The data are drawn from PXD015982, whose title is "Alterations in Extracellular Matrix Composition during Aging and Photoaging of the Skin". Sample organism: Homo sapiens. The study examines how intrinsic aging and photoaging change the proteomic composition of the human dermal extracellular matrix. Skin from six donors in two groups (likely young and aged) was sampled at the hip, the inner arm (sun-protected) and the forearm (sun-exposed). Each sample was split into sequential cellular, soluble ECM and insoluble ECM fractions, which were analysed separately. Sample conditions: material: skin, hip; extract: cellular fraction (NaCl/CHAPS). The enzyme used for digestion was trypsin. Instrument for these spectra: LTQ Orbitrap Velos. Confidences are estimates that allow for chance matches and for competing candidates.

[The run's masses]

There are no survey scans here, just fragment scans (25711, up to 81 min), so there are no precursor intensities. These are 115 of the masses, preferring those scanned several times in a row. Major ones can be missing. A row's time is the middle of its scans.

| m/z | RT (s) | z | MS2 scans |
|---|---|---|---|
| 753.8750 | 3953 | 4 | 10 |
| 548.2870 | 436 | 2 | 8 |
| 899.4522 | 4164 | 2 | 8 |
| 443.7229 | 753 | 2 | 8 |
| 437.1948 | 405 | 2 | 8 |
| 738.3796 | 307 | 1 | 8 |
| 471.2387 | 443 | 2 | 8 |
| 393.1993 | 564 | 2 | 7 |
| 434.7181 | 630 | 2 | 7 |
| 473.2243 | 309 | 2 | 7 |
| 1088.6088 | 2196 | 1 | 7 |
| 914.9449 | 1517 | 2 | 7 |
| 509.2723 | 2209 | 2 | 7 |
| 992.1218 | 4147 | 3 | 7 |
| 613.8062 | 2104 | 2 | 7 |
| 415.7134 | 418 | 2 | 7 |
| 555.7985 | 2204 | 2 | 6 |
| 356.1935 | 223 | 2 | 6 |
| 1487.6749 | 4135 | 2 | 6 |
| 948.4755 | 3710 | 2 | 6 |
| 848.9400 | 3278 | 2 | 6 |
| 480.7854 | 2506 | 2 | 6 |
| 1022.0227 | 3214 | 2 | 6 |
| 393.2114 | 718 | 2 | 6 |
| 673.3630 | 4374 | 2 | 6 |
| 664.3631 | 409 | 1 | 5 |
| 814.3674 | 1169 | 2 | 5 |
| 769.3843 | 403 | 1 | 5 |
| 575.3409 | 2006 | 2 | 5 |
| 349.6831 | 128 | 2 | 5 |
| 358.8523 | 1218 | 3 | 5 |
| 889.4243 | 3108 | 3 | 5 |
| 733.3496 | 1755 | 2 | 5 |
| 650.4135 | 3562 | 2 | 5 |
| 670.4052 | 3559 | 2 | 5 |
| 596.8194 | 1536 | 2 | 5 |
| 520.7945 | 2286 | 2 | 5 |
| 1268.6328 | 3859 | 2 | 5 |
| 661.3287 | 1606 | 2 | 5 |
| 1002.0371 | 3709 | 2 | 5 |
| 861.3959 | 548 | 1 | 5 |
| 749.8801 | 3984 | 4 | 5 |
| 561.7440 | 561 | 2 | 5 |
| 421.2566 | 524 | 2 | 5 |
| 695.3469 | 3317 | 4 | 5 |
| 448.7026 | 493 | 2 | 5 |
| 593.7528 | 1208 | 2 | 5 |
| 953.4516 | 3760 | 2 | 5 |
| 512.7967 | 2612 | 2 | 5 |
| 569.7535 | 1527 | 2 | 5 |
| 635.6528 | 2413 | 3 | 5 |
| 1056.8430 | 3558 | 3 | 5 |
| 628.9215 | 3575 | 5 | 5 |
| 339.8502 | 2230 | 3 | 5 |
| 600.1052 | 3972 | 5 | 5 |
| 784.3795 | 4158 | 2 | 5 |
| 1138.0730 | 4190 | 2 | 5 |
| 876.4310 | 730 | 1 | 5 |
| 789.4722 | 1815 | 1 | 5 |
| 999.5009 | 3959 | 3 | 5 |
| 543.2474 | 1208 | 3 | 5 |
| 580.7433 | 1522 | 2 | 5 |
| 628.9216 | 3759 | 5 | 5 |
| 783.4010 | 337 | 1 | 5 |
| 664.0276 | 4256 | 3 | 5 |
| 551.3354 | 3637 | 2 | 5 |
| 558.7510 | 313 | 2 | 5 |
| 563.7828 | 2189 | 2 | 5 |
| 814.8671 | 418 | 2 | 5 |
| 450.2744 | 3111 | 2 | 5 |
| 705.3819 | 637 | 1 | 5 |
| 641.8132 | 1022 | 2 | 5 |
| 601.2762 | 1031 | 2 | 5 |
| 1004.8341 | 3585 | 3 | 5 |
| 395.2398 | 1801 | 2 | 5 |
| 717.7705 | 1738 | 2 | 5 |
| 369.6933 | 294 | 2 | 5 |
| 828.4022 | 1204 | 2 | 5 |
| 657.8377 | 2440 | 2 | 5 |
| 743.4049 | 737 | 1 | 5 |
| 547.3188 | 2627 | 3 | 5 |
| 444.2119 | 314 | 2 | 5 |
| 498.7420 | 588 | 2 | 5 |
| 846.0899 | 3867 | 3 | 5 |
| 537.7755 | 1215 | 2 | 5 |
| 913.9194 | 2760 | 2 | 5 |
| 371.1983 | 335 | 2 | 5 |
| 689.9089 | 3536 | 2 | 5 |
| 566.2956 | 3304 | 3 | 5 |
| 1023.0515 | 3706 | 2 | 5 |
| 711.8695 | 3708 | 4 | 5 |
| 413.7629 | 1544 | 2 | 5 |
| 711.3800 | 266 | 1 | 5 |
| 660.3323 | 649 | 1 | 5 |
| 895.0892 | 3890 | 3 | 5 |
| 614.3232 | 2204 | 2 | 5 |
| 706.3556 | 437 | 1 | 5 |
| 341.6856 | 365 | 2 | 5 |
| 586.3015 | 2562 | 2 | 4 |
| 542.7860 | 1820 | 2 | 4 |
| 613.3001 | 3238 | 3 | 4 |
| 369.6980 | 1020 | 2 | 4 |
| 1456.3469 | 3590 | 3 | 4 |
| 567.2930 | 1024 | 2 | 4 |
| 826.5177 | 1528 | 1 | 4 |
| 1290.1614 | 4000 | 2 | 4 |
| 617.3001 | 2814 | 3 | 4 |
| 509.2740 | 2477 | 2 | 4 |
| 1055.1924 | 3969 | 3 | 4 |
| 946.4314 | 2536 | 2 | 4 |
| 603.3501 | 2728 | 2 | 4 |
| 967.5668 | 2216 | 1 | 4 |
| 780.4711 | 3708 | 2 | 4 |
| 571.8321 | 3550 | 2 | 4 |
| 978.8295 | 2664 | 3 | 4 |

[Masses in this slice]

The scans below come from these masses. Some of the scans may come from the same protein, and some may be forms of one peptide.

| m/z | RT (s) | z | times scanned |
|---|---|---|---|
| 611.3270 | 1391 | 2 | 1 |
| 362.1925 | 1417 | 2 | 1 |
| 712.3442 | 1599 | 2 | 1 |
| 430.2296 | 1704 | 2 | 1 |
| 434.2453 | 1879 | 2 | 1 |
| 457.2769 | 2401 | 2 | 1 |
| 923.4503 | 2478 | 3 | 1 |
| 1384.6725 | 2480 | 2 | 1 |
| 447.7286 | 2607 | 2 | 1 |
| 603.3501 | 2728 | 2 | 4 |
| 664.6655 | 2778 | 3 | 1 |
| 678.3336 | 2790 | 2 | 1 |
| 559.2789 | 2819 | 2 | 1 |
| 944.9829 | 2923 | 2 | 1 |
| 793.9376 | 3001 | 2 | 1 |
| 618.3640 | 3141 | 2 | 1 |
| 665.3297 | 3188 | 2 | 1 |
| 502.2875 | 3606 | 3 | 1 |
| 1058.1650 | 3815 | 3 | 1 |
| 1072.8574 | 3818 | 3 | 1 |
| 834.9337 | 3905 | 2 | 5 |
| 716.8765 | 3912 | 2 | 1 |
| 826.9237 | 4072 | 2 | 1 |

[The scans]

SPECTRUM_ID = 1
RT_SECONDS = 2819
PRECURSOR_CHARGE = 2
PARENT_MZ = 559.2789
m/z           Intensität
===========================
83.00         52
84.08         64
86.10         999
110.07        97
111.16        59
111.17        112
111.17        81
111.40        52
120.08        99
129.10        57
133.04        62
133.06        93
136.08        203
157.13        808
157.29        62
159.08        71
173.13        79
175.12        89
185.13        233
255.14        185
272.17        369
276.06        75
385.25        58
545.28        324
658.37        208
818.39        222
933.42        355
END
Leading candidate: ALDC[Carbamidomethyl]LC[Carbamidomethyl]IPR
Est. probability: 99%
Source protein: Alpha-1-acid glycoprotein 2 (ORM2, P19652)
Assignments:
- L/I immonium, 86.10
- C(cam) immonium, 133.04
- a(2), 157.13
- y(1), 175.12
- b(2), 185.13
- y(2)-NH3, 255.14
- y(2), 272.17
- internal-DC[Carbamidomethyl], 276.06
- y(3), 385.25
- y(4), 545.28
- y(5), 658.37
- y(6), 818.39
- y(7), 933.42

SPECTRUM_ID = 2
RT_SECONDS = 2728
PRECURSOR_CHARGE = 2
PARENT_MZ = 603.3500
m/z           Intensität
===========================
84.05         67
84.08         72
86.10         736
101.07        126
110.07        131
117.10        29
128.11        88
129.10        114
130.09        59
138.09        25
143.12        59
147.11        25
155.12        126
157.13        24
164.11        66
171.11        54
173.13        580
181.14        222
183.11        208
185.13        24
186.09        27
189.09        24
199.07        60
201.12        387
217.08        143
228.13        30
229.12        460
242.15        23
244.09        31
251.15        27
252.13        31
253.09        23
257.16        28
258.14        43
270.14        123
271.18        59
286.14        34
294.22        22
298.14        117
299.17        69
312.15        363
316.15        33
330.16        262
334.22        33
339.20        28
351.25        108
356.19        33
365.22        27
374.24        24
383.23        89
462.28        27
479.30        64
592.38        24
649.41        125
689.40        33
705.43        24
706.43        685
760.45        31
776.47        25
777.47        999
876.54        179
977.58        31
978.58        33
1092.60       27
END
Leading candidate: LDTVAGGLQGLR[Label:13C(6)]
Est. probability: 99%
Source protein: EMILIN-1 (EMILIN1, Q9Y6C2)
Assignments:
- Q-NH3 immonium, 84.05
- L/I immonium, 86.10
- Q immonium, 101.07
- internal-VA-CO, 143.12
- y(1)-NH3, 164.11
- internal-VA, 171.11
- y(1), 181.14
- internal-QG, 186.09
- internal-DT-CO, 189.09
- internal-DT-H2O, 199.07
- a(2), 201.12
- internal-DT, 217.08
- internal-VAG, 228.13
- b(2), 229.12
- internal-LQ, 242.15
- y(2), 294.22
- internal-DTV-H2O, 298.14
- internal-GLQ, 299.17
- b(3)-H2O, 312.15
- internal-DTV, 316.15
- b(3), 330.16
- y(3)-NH3, 334.22
- y(3), 351.25
- internal-GGLQ, 356.19
- y(4)-NH3, 462.28
- y(4), 479.30
- y(5), 592.38
- y(6), 649.41
- y(7)-NH3, 689.40
- y(7), 706.43
- y(8)-NH3, 760.45
- y(8), 777.47
- y(9), 876.54
- y(10), 977.58
- y(10) 13C, 978.58
- y(11), 1092.60

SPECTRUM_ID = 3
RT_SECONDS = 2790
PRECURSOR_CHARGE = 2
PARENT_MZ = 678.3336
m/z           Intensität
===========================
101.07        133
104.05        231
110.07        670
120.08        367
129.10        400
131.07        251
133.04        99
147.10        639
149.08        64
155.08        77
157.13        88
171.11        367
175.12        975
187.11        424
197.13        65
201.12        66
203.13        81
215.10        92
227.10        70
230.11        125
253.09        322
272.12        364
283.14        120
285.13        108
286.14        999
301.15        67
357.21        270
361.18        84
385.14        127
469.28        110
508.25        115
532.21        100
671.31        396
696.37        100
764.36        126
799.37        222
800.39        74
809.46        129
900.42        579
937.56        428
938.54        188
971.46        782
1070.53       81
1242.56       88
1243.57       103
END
Leading candidate: IGDVATQYFADR
Est. probability: 99%
Source protein: T-complex protein 1 subunit eta (CCT7, Q99832)
Assignments:
- Q immonium, 101.07
- F immonium, 120.08
- b(2), 171.11
- y(1), 175.12
- internal-DV-CO, 187.11
- internal-DV, 215.10
- internal-TQ, 230.11
- internal-GDV, 272.12
- internal-ATQ-H2O, 283.14
- b(3), 286.14
- internal-ATQ, 301.15
- y(3), 361.18
- y(4), 508.25
- y(5), 671.31
- y(6), 799.37
- y(7), 900.42
- y(8), 971.46
- y(9), 1070.53
- y(11), 1242.56
- y(11) 13C, 1243.57

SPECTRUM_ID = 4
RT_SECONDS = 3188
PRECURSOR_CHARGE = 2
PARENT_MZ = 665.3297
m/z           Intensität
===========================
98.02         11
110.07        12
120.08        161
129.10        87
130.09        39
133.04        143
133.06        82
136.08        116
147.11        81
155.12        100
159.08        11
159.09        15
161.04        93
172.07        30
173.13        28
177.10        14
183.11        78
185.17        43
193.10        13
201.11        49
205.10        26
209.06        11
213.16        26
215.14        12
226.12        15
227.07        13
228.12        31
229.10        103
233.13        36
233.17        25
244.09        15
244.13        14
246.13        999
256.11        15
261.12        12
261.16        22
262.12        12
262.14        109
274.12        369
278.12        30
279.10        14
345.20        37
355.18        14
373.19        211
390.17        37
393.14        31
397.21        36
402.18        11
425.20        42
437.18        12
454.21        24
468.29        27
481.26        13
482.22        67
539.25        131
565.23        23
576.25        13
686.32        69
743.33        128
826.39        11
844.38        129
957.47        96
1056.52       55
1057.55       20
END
Leading candidate: C[Carbamidomethyl]LVLTGFGGYDK
Est. probability: 99%
Source protein: Synaptic vesicle membrane protein VAT-1 homolog (VAT1, Q99536)
Assignments:
- F immonium, 120.08
- y(1)-H2O, 129.10
- y(1)-NH3, 130.09
- a(1), 133.04
- Y immonium, 136.08
- y(1), 147.11
- internal-TG, 159.08
- internal-GF-CO, 177.10
- internal-LV-CO, 185.17
- internal-GF, 205.10
- internal-LV, 213.16
- internal-LT, 215.14
- y(2)-H2O, 244.13
- a(2), 246.13
- b(2)-H2O, 256.11
- y(2), 262.14
- b(2), 274.12
- internal-GGY, 278.12
- internal-YD, 279.10
- a(3), 345.20
- b(3)-H2O, 355.18
- b(3), 373.19
- internal-GGYD, 393.14
- y(3), 425.20
- y(4), 482.22
- y(5), 539.25
- y(6), 686.32
- y(7), 743.33
- y(8), 844.38
- y(9), 957.47

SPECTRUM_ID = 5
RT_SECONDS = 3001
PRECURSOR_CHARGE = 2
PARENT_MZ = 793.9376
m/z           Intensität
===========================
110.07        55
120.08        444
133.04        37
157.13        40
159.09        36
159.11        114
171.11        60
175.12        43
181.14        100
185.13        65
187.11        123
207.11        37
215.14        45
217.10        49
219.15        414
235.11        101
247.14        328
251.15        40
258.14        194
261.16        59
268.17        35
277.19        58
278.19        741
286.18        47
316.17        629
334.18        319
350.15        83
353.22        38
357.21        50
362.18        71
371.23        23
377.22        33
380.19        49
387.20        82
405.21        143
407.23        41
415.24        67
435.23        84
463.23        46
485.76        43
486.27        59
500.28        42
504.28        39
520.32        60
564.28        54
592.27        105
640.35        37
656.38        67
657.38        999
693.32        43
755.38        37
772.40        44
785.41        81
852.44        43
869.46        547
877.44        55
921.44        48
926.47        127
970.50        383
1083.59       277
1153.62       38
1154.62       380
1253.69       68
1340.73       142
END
Leading candidate: VFSVAITPDHLEPR[Label:13C(6)]
Est. probability: 99%
Source protein: Collagen alpha-1(VI) chain (COL6A1, P12109)
Assignments:
- H immonium, 110.07
- F immonium, 120.08
- internal-AI-CO, 157.13
- internal-SV-CO, 159.11
- internal-VA, 171.11
- y(1), 181.14
- internal-AI, 185.13
- internal-SV, 187.11
- internal-FS-CO, 207.11
- internal-IT, 215.14
- internal-FS-H2O, 217.10
- a(2), 219.15
- internal-FS, 235.11
- b(2), 247.14
- internal-HL, 251.15
- internal-SVA, 258.14
- y(2)-NH3, 261.16
- internal-AIT-H2O, 268.17
- y(2), 278.19
- internal-AIT, 286.18
- b(3)-H2O, 316.17
- b(3), 334.18
- internal-PDH, 350.15
- internal-HLE-H2O, 362.18
- internal-SVAI, 371.23
- internal-HLE, 380.19
- y(3), 407.23
- b(4)-H2O, 415.24
- y(7)++, 435.23
- internal-PDHL, 463.23
- y(8)++, 485.76
- b(5)-H2O, 486.27
- b(5), 504.28
- y(4), 520.32
- internal-PDHLE, 592.27
- y(5)-NH3, 640.35
- y(5), 657.38
- y(6)-NH3, 755.38
- y(6), 772.40
- y(7)-NH3, 852.44
- y(7), 869.46
- y(8), 970.50
- y(9), 1083.59
- y(10), 1154.62
- y(11), 1253.69
- y(12), 1340.73

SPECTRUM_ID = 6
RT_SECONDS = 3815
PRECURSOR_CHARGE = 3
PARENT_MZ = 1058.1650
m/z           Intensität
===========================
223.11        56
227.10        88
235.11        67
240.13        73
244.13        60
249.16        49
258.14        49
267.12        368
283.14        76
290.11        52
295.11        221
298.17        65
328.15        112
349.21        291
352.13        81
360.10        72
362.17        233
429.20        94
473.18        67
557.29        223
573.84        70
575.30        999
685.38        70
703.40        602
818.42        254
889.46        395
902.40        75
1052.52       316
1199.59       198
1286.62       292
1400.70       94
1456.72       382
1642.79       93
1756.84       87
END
Leading candidate: TLM[Oxidation]FGSYLDDEKNWGLSFYADKPETTK
Est. probability: 90%
Source protein: Alpha-1-acid glycoprotein 2 (ORM2, P19652)
Assignments:
- internal-PE, 227.10
- internal-SF, 235.11
- internal-EK-H2O, 240.13
- internal-DK, 244.13
- internal-EK, 258.14
- internal-M[Oxidation]F-CO, 267.12
- internal-M[Oxidation]F, 295.11
- b(3)-CH4SO, 298.17
- internal-PET, 328.15
- y(3), 349.21
- internal-M[Oxidation]FG, 352.13
- internal-DDE, 360.10
- b(3), 362.17
- internal-PETT, 429.20
- y(5)-H2O, 557.29
- y(5), 575.30
- y(6)-H2O, 685.38
- y(6), 703.40
- y(7), 818.42
- y(8), 889.46
- y(9), 1052.52
- y(10), 1199.59
- y(11), 1286.62
- y(13), 1456.72
- y(14), 1642.79
- y(15), 1756.84

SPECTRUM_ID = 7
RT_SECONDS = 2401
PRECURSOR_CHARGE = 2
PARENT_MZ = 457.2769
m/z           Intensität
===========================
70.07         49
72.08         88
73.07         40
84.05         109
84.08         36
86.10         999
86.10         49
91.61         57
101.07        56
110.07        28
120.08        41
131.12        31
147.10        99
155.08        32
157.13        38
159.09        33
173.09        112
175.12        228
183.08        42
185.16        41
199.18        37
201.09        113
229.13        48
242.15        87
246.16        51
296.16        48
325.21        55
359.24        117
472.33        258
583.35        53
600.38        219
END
Leading candidate: EAIQLIAR
Est. probability: 99%
Source protein: Phosphoglucomutase-1 (PGM1, P36871)
Assignments:
- E-H2O immonium, 84.05
- L/I immonium, 86.10
- Q immonium, 101.07
- a(2), 173.09
- y(1), 175.12
- b(2)-H2O, 183.08
- b(2), 201.09
- y(2)-NH3, 229.13
- internal-IQ, 242.15
- y(2), 246.16
- b(3)-H2O, 296.16
- y(3), 359.24
- y(4), 472.33
- y(5)-NH3, 583.35
- y(5), 600.38

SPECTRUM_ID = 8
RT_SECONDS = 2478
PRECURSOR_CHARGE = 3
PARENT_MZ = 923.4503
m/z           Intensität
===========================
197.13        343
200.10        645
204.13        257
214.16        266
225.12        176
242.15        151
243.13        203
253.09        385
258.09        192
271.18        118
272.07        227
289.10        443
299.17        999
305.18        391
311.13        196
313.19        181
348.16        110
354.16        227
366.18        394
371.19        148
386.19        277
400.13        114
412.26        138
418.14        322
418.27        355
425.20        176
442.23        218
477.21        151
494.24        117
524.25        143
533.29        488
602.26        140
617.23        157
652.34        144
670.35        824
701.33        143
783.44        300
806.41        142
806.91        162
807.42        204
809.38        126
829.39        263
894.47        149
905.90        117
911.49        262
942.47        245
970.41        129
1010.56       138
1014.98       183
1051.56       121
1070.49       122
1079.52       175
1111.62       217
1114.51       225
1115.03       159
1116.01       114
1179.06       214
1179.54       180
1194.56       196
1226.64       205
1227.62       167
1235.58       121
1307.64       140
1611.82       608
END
Leading candidate: VAQLEAQC[Carbamidomethyl]QEPC[Carbamidomethyl]KDTVQIHDITGK
Est. probability: 99%
Source protein: Fibrinogen gamma chain (FGG, P02679)
Assignments:
- internal-AQ, 200.10
- y(2), 204.13
- internal-QL-CO, 214.16
- internal-LE-H2O, 225.12
- internal-QL, 242.15
- internal-LE, 243.13
- internal-HD, 253.09
- a(3), 271.18
- internal-QC[Carbamidomethyl], 289.10
- b(3), 299.17
- y(3), 305.18
- internal-AQL, 313.19
- internal-IHD, 366.18
- internal-QLE, 371.19
- internal-PC[Carbamidomethyl]K, 386.19
- internal-C[Carbamidomethyl]QE-H2O, 400.13
- b(4), 412.26
- internal-C[Carbamidomethyl]QE, 418.14
- y(4), 418.27
- internal-AQLE, 442.23
- internal-QIHD, 494.24
- y(5), 533.29
- internal-PC[Carbamidomethyl]KDT, 602.26
- y(6)-H2O, 652.34
- y(6), 670.35
- internal-PC[Carbamidomethyl]KDTV, 701.33
- y(7), 783.44
- y(14)++, 806.41
- y(14)++ 13C, 806.91
- y(8)-NH3, 894.47
- y(8), 911.49
- y(9), 1010.56
- y(17)++, 1014.98
- y(18)-NH3++, 1070.49
- y(10), 1111.62
- y(19)++, 1114.51
- y(20)++, 1179.06
- y(11), 1226.64
- y(21)++, 1235.58
- y(14), 1611.82

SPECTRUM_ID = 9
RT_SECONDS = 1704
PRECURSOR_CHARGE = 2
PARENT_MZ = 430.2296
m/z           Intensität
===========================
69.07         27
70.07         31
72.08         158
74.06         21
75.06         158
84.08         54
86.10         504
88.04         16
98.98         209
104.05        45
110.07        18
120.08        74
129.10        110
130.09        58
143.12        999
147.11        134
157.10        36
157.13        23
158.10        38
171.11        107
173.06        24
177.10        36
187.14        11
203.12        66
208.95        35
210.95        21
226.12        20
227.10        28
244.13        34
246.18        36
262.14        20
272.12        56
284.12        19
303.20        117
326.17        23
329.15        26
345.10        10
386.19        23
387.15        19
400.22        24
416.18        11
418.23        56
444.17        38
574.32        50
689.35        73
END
Leading candidate: GIDGVDGVK
Est. probability: 99%
Source protein: Collagen alpha-1(VI) chain (COL6A1, P12109)
Assignments:
- V immonium, 72.08
- K-NH3 immonium, 84.08
- L/I immonium, 86.10
- D immonium, 88.04
- y(1)-H2O, 129.10
- y(1)-NH3, 130.09
- a(2), 143.12
- y(1), 147.11
- internal-GV, 157.10
- b(2), 171.11
- internal-DG, 173.06
- y(2), 246.18
- internal-DGV, 272.12
- y(3), 303.20
- internal-GVDG, 329.15
- internal-DGVD, 387.15
- y(4)-H2O, 400.22
- y(4), 418.23
- y(6), 574.32
- y(7), 689.35

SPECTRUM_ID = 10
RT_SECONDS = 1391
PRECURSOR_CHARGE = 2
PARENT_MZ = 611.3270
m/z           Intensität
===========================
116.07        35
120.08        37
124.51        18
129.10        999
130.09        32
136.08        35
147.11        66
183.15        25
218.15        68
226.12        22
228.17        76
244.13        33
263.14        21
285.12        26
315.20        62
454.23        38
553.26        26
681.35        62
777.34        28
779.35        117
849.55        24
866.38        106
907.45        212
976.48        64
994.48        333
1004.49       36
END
Leading candidate: VKSPELQAEAK with a sodium ion in place of a proton (+21.982 Da) (unlocalised)
Est. probability: 90%
Source protein: Apolipoprotein A-II (APOA2, P02652)
Assignments:
- y(1)-H2O, 129.10
- y(1)-NH3, 130.09
- y(1), 147.11
- y(2), 218.15
- b(2), 228.17
- b(3), 315.20
- y(8)++, 454.23
- y(6), 681.35
- y(8), 907.45
- y(9)-H2O, 976.48
- y(9), 994.48

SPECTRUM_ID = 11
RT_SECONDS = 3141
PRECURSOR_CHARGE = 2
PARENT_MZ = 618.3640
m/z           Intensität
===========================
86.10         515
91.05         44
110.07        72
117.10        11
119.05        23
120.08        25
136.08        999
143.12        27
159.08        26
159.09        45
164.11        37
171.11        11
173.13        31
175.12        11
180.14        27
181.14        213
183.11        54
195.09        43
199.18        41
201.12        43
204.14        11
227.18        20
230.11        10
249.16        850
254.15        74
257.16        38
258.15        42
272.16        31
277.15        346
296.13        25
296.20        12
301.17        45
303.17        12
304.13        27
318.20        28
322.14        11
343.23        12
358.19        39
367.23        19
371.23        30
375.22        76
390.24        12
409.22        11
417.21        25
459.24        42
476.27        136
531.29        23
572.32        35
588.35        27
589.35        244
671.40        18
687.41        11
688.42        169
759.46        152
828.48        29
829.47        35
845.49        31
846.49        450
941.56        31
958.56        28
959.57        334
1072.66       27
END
Leading candidate: YLLSAVLTGHR[Label:13C(6)]
Est. probability: 99%
Source protein: EMILIN-1 (EMILIN1, Q9Y6C2)
Assignments:
- L/I immonium, 86.10
- H immonium, 110.07
- Y immonium, 136.08
- internal-AV-CO, 143.12
- internal-SA, 159.08
- y(1)-NH3, 164.11
- internal-AV, 171.11
- internal-LS-CO, 173.13
- y(1), 181.14
- internal-LS-H2O, 183.11
- internal-GH, 195.09
- internal-LL-CO, 199.18
- internal-LS, 201.12
- internal-LL, 227.18
- a(2), 249.16
- internal-LSA-H2O, 254.15
- internal-SAV, 258.15
- internal-LSA, 272.16
- b(2), 277.15
- internal-TGH, 296.13
- y(2)-NH3, 301.17
- y(2), 318.20
- y(3)-NH3, 358.19
- y(7)-H2O++, 371.23
- y(3), 375.22
- b(3), 390.24
- internal-LTGH, 409.22
- y(4)-NH3, 459.24
- y(4), 476.27
- y(5)-NH3, 572.32
- y(5), 589.35
- y(6), 688.42
- y(7), 759.46
- y(8)-H2O, 828.48
- y(8)-NH3, 829.47
- y(8), 846.49
- y(9)-H2O, 941.56
- y(9), 959.57
- y(10), 1072.66

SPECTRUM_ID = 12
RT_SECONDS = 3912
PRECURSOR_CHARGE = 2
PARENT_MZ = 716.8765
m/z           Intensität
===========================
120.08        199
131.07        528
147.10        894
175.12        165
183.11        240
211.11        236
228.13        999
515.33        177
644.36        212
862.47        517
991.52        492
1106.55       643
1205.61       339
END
Leading candidate: LNVDEAFEQLVR
Est. probability: 99%
Source protein: Ras-related protein R-Ras (RRAS, P10301)
Assignments:
- F immonium, 120.08
- y(1), 175.12
- b(2)-NH3, 211.11
- b(2), 228.13
- y(4), 515.33
- y(5), 644.36
- y(7), 862.47
- y(8), 991.52
- y(9), 1106.55
- y(10), 1205.61

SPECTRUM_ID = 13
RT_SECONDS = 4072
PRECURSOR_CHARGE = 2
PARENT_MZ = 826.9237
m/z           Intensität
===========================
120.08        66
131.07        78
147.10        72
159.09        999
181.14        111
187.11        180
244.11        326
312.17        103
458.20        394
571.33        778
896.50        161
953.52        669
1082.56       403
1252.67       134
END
Leading candidate: DVWGIEGPIDAAFTR[Label:13C(6)]
Est. probability: 99%
Source protein: Vitronectin (VTN, P04004)
Assignments:
- F immonium, 120.08
- W immonium, 159.09
- y(1), 181.14
- a(2), 187.11
- internal-WG, 244.11
- b(4), 458.20
- y(5), 571.33
- y(8), 896.50
- y(9), 953.52
- y(10), 1082.56
- y(12), 1252.67

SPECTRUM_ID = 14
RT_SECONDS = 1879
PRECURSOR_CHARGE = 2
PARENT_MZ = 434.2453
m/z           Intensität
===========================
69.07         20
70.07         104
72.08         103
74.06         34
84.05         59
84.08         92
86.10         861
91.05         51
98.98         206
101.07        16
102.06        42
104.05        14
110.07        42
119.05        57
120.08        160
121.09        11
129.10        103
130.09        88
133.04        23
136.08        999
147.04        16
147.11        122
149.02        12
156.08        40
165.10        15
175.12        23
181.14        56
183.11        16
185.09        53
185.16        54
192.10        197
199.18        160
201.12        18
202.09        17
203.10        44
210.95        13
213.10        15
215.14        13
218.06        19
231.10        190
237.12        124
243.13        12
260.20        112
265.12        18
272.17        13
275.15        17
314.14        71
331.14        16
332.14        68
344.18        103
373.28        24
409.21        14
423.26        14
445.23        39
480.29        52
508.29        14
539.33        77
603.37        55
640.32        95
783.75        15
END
Leading candidate: unknown

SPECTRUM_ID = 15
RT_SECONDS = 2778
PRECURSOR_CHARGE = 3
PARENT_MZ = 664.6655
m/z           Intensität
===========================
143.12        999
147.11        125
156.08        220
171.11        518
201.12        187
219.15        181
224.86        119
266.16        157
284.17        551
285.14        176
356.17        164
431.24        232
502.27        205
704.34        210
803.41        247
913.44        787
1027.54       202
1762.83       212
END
Leading candidate: GIVAEGRDDLYVSDAFHK
Est. probability: 90%
Source protein: Antithrombin-III (SERPINC1, P01008)
Assignments:
- a(2), 143.12
- y(1), 147.11
- b(2), 171.11
- y(2)-H2O, 266.16
- y(2), 284.17
- internal-FH, 285.14
- internal-AFH, 356.17
- y(3), 431.24
- y(4), 502.27
- y(6), 704.34
- y(7), 803.41
- b(9), 913.44

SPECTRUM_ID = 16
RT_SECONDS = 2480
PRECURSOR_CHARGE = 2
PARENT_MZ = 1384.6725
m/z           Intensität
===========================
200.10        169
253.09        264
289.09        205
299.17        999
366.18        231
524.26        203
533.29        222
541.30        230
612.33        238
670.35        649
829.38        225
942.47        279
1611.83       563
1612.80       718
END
The same neutral mass as scan 8, at another charge and at about the same time. Recurring here: scan 8's b(3), y(5), y(6) and y(14).
Leading candidate: VAQLEAQC[Carbamidomethyl]QEPC[Carbamidomethyl]KDTVQIHDITGK
Est. probability: 90%
Source protein: Fibrinogen gamma chain (FGG, P02679)
Assignments:
- internal-AQ, 200.10
- internal-HD, 253.09
- internal-QC[Carbamidomethyl], 289.09
- b(3), 299.17
- internal-IHD, 366.18
- y(5), 533.29
- b(5), 541.30
- b(6), 612.33
- y(6), 670.35
- b(14)++, 829.38
- y(14), 1611.83

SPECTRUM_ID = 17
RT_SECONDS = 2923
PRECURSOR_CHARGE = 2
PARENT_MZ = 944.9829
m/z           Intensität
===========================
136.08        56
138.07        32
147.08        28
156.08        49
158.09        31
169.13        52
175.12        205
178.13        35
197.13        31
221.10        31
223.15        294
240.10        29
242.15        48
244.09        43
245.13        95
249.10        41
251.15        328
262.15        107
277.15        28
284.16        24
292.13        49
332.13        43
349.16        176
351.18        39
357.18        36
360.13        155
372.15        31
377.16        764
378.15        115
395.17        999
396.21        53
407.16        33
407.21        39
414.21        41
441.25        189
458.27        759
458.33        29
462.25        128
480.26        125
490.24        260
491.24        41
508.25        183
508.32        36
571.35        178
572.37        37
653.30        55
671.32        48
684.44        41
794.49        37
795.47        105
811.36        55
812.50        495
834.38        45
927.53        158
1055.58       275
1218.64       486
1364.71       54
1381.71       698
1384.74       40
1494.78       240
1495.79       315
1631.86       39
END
Leading candidate: EQHLYYQDQLLPVSR
Est. probability: 99%
Source protein: Tryptase beta-2 (TPSB2, P20231) (or a close relative)
Assignments:
- Y immonium, 136.08
- y(1)-NH3, 158.09
- internal-PV-CO, 169.13
- y(1), 175.12
- internal-PV, 197.13
- internal-HL-CO, 223.15
- b(2)-H2O, 240.10
- internal-QL, 242.15
- internal-QD, 244.09
- y(2)-NH3, 245.13
- internal-HL, 251.15
- y(2), 262.15
- internal-PVS, 284.16
- internal-YQ, 292.13
- internal-DQL, 357.18
- internal-QDQ, 372.15
- b(3)-H2O, 377.16
- b(3), 395.17
- internal-YQD, 407.16
- internal-HLY, 414.21
- y(4)-NH3, 441.25
- y(4), 458.27
- a(4), 480.26
- b(4)-H2O, 490.24
- b(4), 508.25
- y(5), 571.35
- b(5)-H2O, 653.30
- b(5), 671.32
- y(6), 684.44
- y(7)-H2O, 794.49
- y(7)-NH3, 795.47
- y(7), 812.50
- b(6), 834.38
- y(8), 927.53
- y(9), 1055.58
- y(10), 1218.64
- y(11), 1381.71
- y(12), 1494.78
- y(13), 1631.86

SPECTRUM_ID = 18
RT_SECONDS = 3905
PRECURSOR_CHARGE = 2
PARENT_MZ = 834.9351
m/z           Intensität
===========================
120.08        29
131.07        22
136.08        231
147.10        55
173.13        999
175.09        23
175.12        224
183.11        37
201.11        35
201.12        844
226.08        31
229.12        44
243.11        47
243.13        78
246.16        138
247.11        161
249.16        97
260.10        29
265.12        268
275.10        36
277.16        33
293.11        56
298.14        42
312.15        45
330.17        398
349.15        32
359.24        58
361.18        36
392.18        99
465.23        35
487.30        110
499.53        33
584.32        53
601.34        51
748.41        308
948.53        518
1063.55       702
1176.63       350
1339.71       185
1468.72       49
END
Leading candidate: SLEYLDLSFNQIAR
Est. probability: 99%
Source protein: Lumican (LUM, P51884)
Assignments:
- F immonium, 120.08
- Y immonium, 136.08
- a(2), 173.13
- y(1), 175.12
- b(2)-H2O, 183.11
- b(2), 201.12
- internal-LD, 229.12
- internal-NQ, 243.11
- internal-LE, 243.13
- y(2), 246.16
- internal-YL-CO, 249.16
- internal-EY-CO, 265.12
- internal-EY-H2O, 275.10
- internal-YL, 277.16
- internal-EY, 293.11
- b(3)-H2O, 312.15
- b(3), 330.17
- internal-SFN, 349.15
- y(3), 359.24
- internal-YLD, 392.18
- y(4), 487.30
- y(5)-NH3, 584.32
- y(5), 601.34
- y(6), 748.41
- y(8), 948.53
- y(9), 1063.55
- y(10), 1176.63
- y(11), 1339.71

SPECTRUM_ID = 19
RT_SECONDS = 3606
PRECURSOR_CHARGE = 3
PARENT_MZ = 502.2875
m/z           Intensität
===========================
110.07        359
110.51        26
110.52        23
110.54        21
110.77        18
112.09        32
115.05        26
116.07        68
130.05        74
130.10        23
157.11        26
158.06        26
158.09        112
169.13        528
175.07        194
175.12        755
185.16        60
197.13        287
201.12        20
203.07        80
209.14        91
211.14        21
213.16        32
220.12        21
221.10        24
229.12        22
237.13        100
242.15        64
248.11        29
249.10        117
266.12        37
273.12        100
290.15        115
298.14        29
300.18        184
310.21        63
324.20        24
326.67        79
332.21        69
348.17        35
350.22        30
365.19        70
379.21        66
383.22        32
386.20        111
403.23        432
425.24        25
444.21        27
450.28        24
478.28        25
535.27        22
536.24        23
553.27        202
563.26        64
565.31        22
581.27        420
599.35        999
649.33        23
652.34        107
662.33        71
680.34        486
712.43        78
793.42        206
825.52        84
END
Leading candidate: DSLQHVLLPVLDR
Est. probability: 99%
Source protein: Complement factor D (CFD, P00746)
Assignments:
- H immonium, 110.07
- R-NH3 immonium, 112.09
- y(1)-H2O, 157.11
- y(1)-NH3, 158.09
- internal-PV-CO, 169.13
- a(2), 175.07
- y(1), 175.12
- internal-VL-CO, 185.16
- internal-PV, 197.13
- internal-SL, 201.12
- b(2), 203.07
- internal-HV-CO, 209.14
- internal-LP, 211.14
- internal-VL, 213.16
- internal-LD, 229.12
- internal-HV, 237.13
- internal-LQ, 242.15
- internal-QH, 266.12
- y(2)-NH3, 273.12
- y(2), 290.15
- b(3)-H2O, 298.14
- y(5)++, 300.18
- internal-LPV, 310.21
- internal-HVL, 350.22
- internal-QHV, 365.19
- internal-LQH, 379.21
- y(3)-NH3, 386.20
- y(3), 403.23
- internal-PVLD, 425.24
- b(4), 444.21
- internal-LQHV, 478.28
- a(5), 553.27
- b(5)-H2O, 563.26
- b(5), 581.27
- y(5), 599.35
- a(6), 652.34
- b(6)-H2O, 662.33
- b(6), 680.34
- y(6), 712.43
- b(7), 793.42
- y(7), 825.52

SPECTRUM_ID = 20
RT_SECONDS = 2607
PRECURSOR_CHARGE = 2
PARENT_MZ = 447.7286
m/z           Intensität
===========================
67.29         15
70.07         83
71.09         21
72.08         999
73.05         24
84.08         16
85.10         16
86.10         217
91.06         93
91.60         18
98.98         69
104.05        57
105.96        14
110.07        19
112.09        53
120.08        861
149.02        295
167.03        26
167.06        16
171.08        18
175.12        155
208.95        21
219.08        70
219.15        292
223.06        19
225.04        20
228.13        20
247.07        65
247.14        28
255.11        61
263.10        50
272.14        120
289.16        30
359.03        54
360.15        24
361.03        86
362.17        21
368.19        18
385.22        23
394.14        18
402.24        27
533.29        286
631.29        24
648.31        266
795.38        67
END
Leading candidate: VFDMLNR
Est. probability: 99%
Source protein: Eukaryotic initiation factor 4A-I (EIF4A1, P60842) (or a close relative)
Assignments:
- V immonium, 72.08
- L/I immonium, 86.10
- M immonium, 104.05
- R-NH3 immonium, 112.09
- F immonium, 120.08
- y(1), 175.12
- internal-DM-CO, 219.08
- a(2), 219.15
- internal-LN, 228.13
- internal-DM, 247.07
- b(2), 247.14
- internal-FD, 263.10
- y(2)-NH3, 272.14
- y(2), 289.16
- b(3), 362.17
- y(3)-NH3, 385.22
- internal-FDM, 394.14
- y(3), 402.24
- y(4), 533.29
- y(5)-NH3, 631.29
- y(5), 648.31
- y(6), 795.38

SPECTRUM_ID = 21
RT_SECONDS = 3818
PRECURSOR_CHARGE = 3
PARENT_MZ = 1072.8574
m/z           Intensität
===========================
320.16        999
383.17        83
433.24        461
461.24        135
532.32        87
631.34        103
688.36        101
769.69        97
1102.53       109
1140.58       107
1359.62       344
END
Leading candidate: [Carbamyl]-YLIVVTDGHPLEGYKEPC[Carbamidomethyl]GGLEDAVNEAK
Est. probability: 40%
Source protein: Collagen alpha-1(VI) chain (COL6A1, P12109), if the peptide is right
Assignments:
- b(2), 320.16
- b(3), 433.24
- y(4), 461.24
- b(4), 532.32
- y(6), 631.34
- internal-PLEGYK, 688.36
- y(11), 1102.53
- y(13), 1359.62

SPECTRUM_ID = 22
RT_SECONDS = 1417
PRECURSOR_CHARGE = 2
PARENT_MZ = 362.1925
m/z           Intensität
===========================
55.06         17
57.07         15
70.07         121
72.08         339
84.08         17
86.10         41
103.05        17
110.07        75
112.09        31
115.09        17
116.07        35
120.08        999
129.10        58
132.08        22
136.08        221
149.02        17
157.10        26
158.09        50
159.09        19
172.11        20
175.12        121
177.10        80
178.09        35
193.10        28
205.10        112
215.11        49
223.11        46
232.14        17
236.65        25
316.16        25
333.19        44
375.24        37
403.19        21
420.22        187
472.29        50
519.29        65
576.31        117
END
Leading candidate: FGVSTGR
Est. probability: 99%
Source protein: Neuroblast differentiation-associated protein AHNAK (AHNAK, Q09666)
Assignments:
- V immonium, 72.08
- R-NH3 immonium, 112.09
- F immonium, 120.08
- internal-GV-CO, 129.10
- internal-GV, 157.10
- y(1)-NH3, 158.09
- y(1), 175.12
- a(2), 177.10
- b(2), 205.10
- y(2)-NH3, 215.11
- y(2), 232.14
- y(3)-NH3, 316.16
- y(3), 333.19
- y(4)-NH3, 403.19
- y(4), 420.22
- y(5), 519.29
- y(6), 576.31

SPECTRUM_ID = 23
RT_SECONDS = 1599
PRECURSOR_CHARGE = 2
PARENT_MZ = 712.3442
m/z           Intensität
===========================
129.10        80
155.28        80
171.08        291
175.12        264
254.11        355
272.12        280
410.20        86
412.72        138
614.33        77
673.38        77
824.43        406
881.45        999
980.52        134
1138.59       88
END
Leading candidate: GDP[Oxidation]GTVGPP[Oxidation]GPVGER
Est. probability: 35%
Source protein: Collagen alpha-2(V) chain (COL5A2, P05997), if the peptide is right
Assignments:
- internal-P[Oxidation]G, 171.08
- y(1), 175.12
- internal-P[Oxidation]GT-H2O, 254.11
- internal-P[Oxidation]GT, 272.12
- y(8)++, 412.72
- y(6), 614.33
- y(8), 824.43
- y(9), 881.45
- y(10), 980.52
- y(12), 1138.59

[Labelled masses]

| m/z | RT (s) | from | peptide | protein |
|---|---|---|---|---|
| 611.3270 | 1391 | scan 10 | VKSPELQAEAK with a sodium ion in place of a proton (+21.982 Da) (unlocalised) | APOA2 |
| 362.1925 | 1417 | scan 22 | FGVSTGR | AHNAK |
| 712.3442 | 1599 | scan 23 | GDP[Oxidation]GTVGPP[Oxidation]GPVGER (only a guess) | COL5A2, if the peptide is right |
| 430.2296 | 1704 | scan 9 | GIDGVDGVK | COL6A1 |
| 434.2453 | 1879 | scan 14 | unknown | - |
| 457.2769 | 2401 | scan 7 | EAIQLIAR | PGM1 |
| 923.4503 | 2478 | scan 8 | VAQLEAQC[Carbamidomethyl]QEPC[Carbamidomethyl]KDTVQIHDITGK | FGG |
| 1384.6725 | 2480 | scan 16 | VAQLEAQC[Carbamidomethyl]QEPC[Carbamidomethyl]KDTVQIHDITGK | FGG |
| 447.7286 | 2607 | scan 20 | VFDMLNR | EIF4A1 (or a close relative) |
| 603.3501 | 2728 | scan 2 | LDTVAGGLQGLR[Label:13C(6)] | EMILIN1 |
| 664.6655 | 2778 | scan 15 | GIVAEGRDDLYVSDAFHK | SERPINC1 |
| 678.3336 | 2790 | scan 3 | IGDVATQYFADR | CCT7 |
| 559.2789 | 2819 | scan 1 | ALDC[Carbamidomethyl]LC[Carbamidomethyl]IPR | ORM2 |
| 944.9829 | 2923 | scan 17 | EQHLYYQDQLLPVSR | TPSB2 (or a close relative) |
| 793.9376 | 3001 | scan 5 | VFSVAITPDHLEPR[Label:13C(6)] | COL6A1 |
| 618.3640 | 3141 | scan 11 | YLLSAVLTGHR[Label:13C(6)] | EMILIN1 |
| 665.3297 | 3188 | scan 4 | C[Carbamidomethyl]LVLTGFGGYDK | VAT1 |
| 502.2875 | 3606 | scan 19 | DSLQHVLLPVLDR | CFD |
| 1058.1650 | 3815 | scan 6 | TLM[Oxidation]FGSYLDDEKNWGLSFYADKPETTK | ORM2 |
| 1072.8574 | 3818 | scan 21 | [Carbamyl]-YLIVVTDGHPLEGYKEPC[Carbamidomethyl]GGLEDAVNEAK (only a guess) | COL6A1, if the peptide is right |
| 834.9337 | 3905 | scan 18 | SLEYLDLSFNQIAR | LUM |
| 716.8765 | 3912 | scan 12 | LNVDEAFEQLVR | RRAS |
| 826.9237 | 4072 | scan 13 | DVWGIEGPIDAAFTR[Label:13C(6)] | VTN |

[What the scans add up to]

- Scans 1 and 6: 2 peptides of Alpha-1-acid glycoprotein 2 (ORM2, P19652). These scans cover residues 127-153 and 162-170 of its 201 residues.
- Scans 2 and 11: 2 peptides of EMILIN-1 (EMILIN1, Q9Y6C2). These scans cover residues 737-748 and 915-925 of its 1016 residues.
- Scans 5 and 9: 2 peptides of Collagen alpha-1(VI) chain (COL6A1, P12109). These scans cover residues 186-199 and 326-334 of its 1028 residues. Scan 21 may belong here too.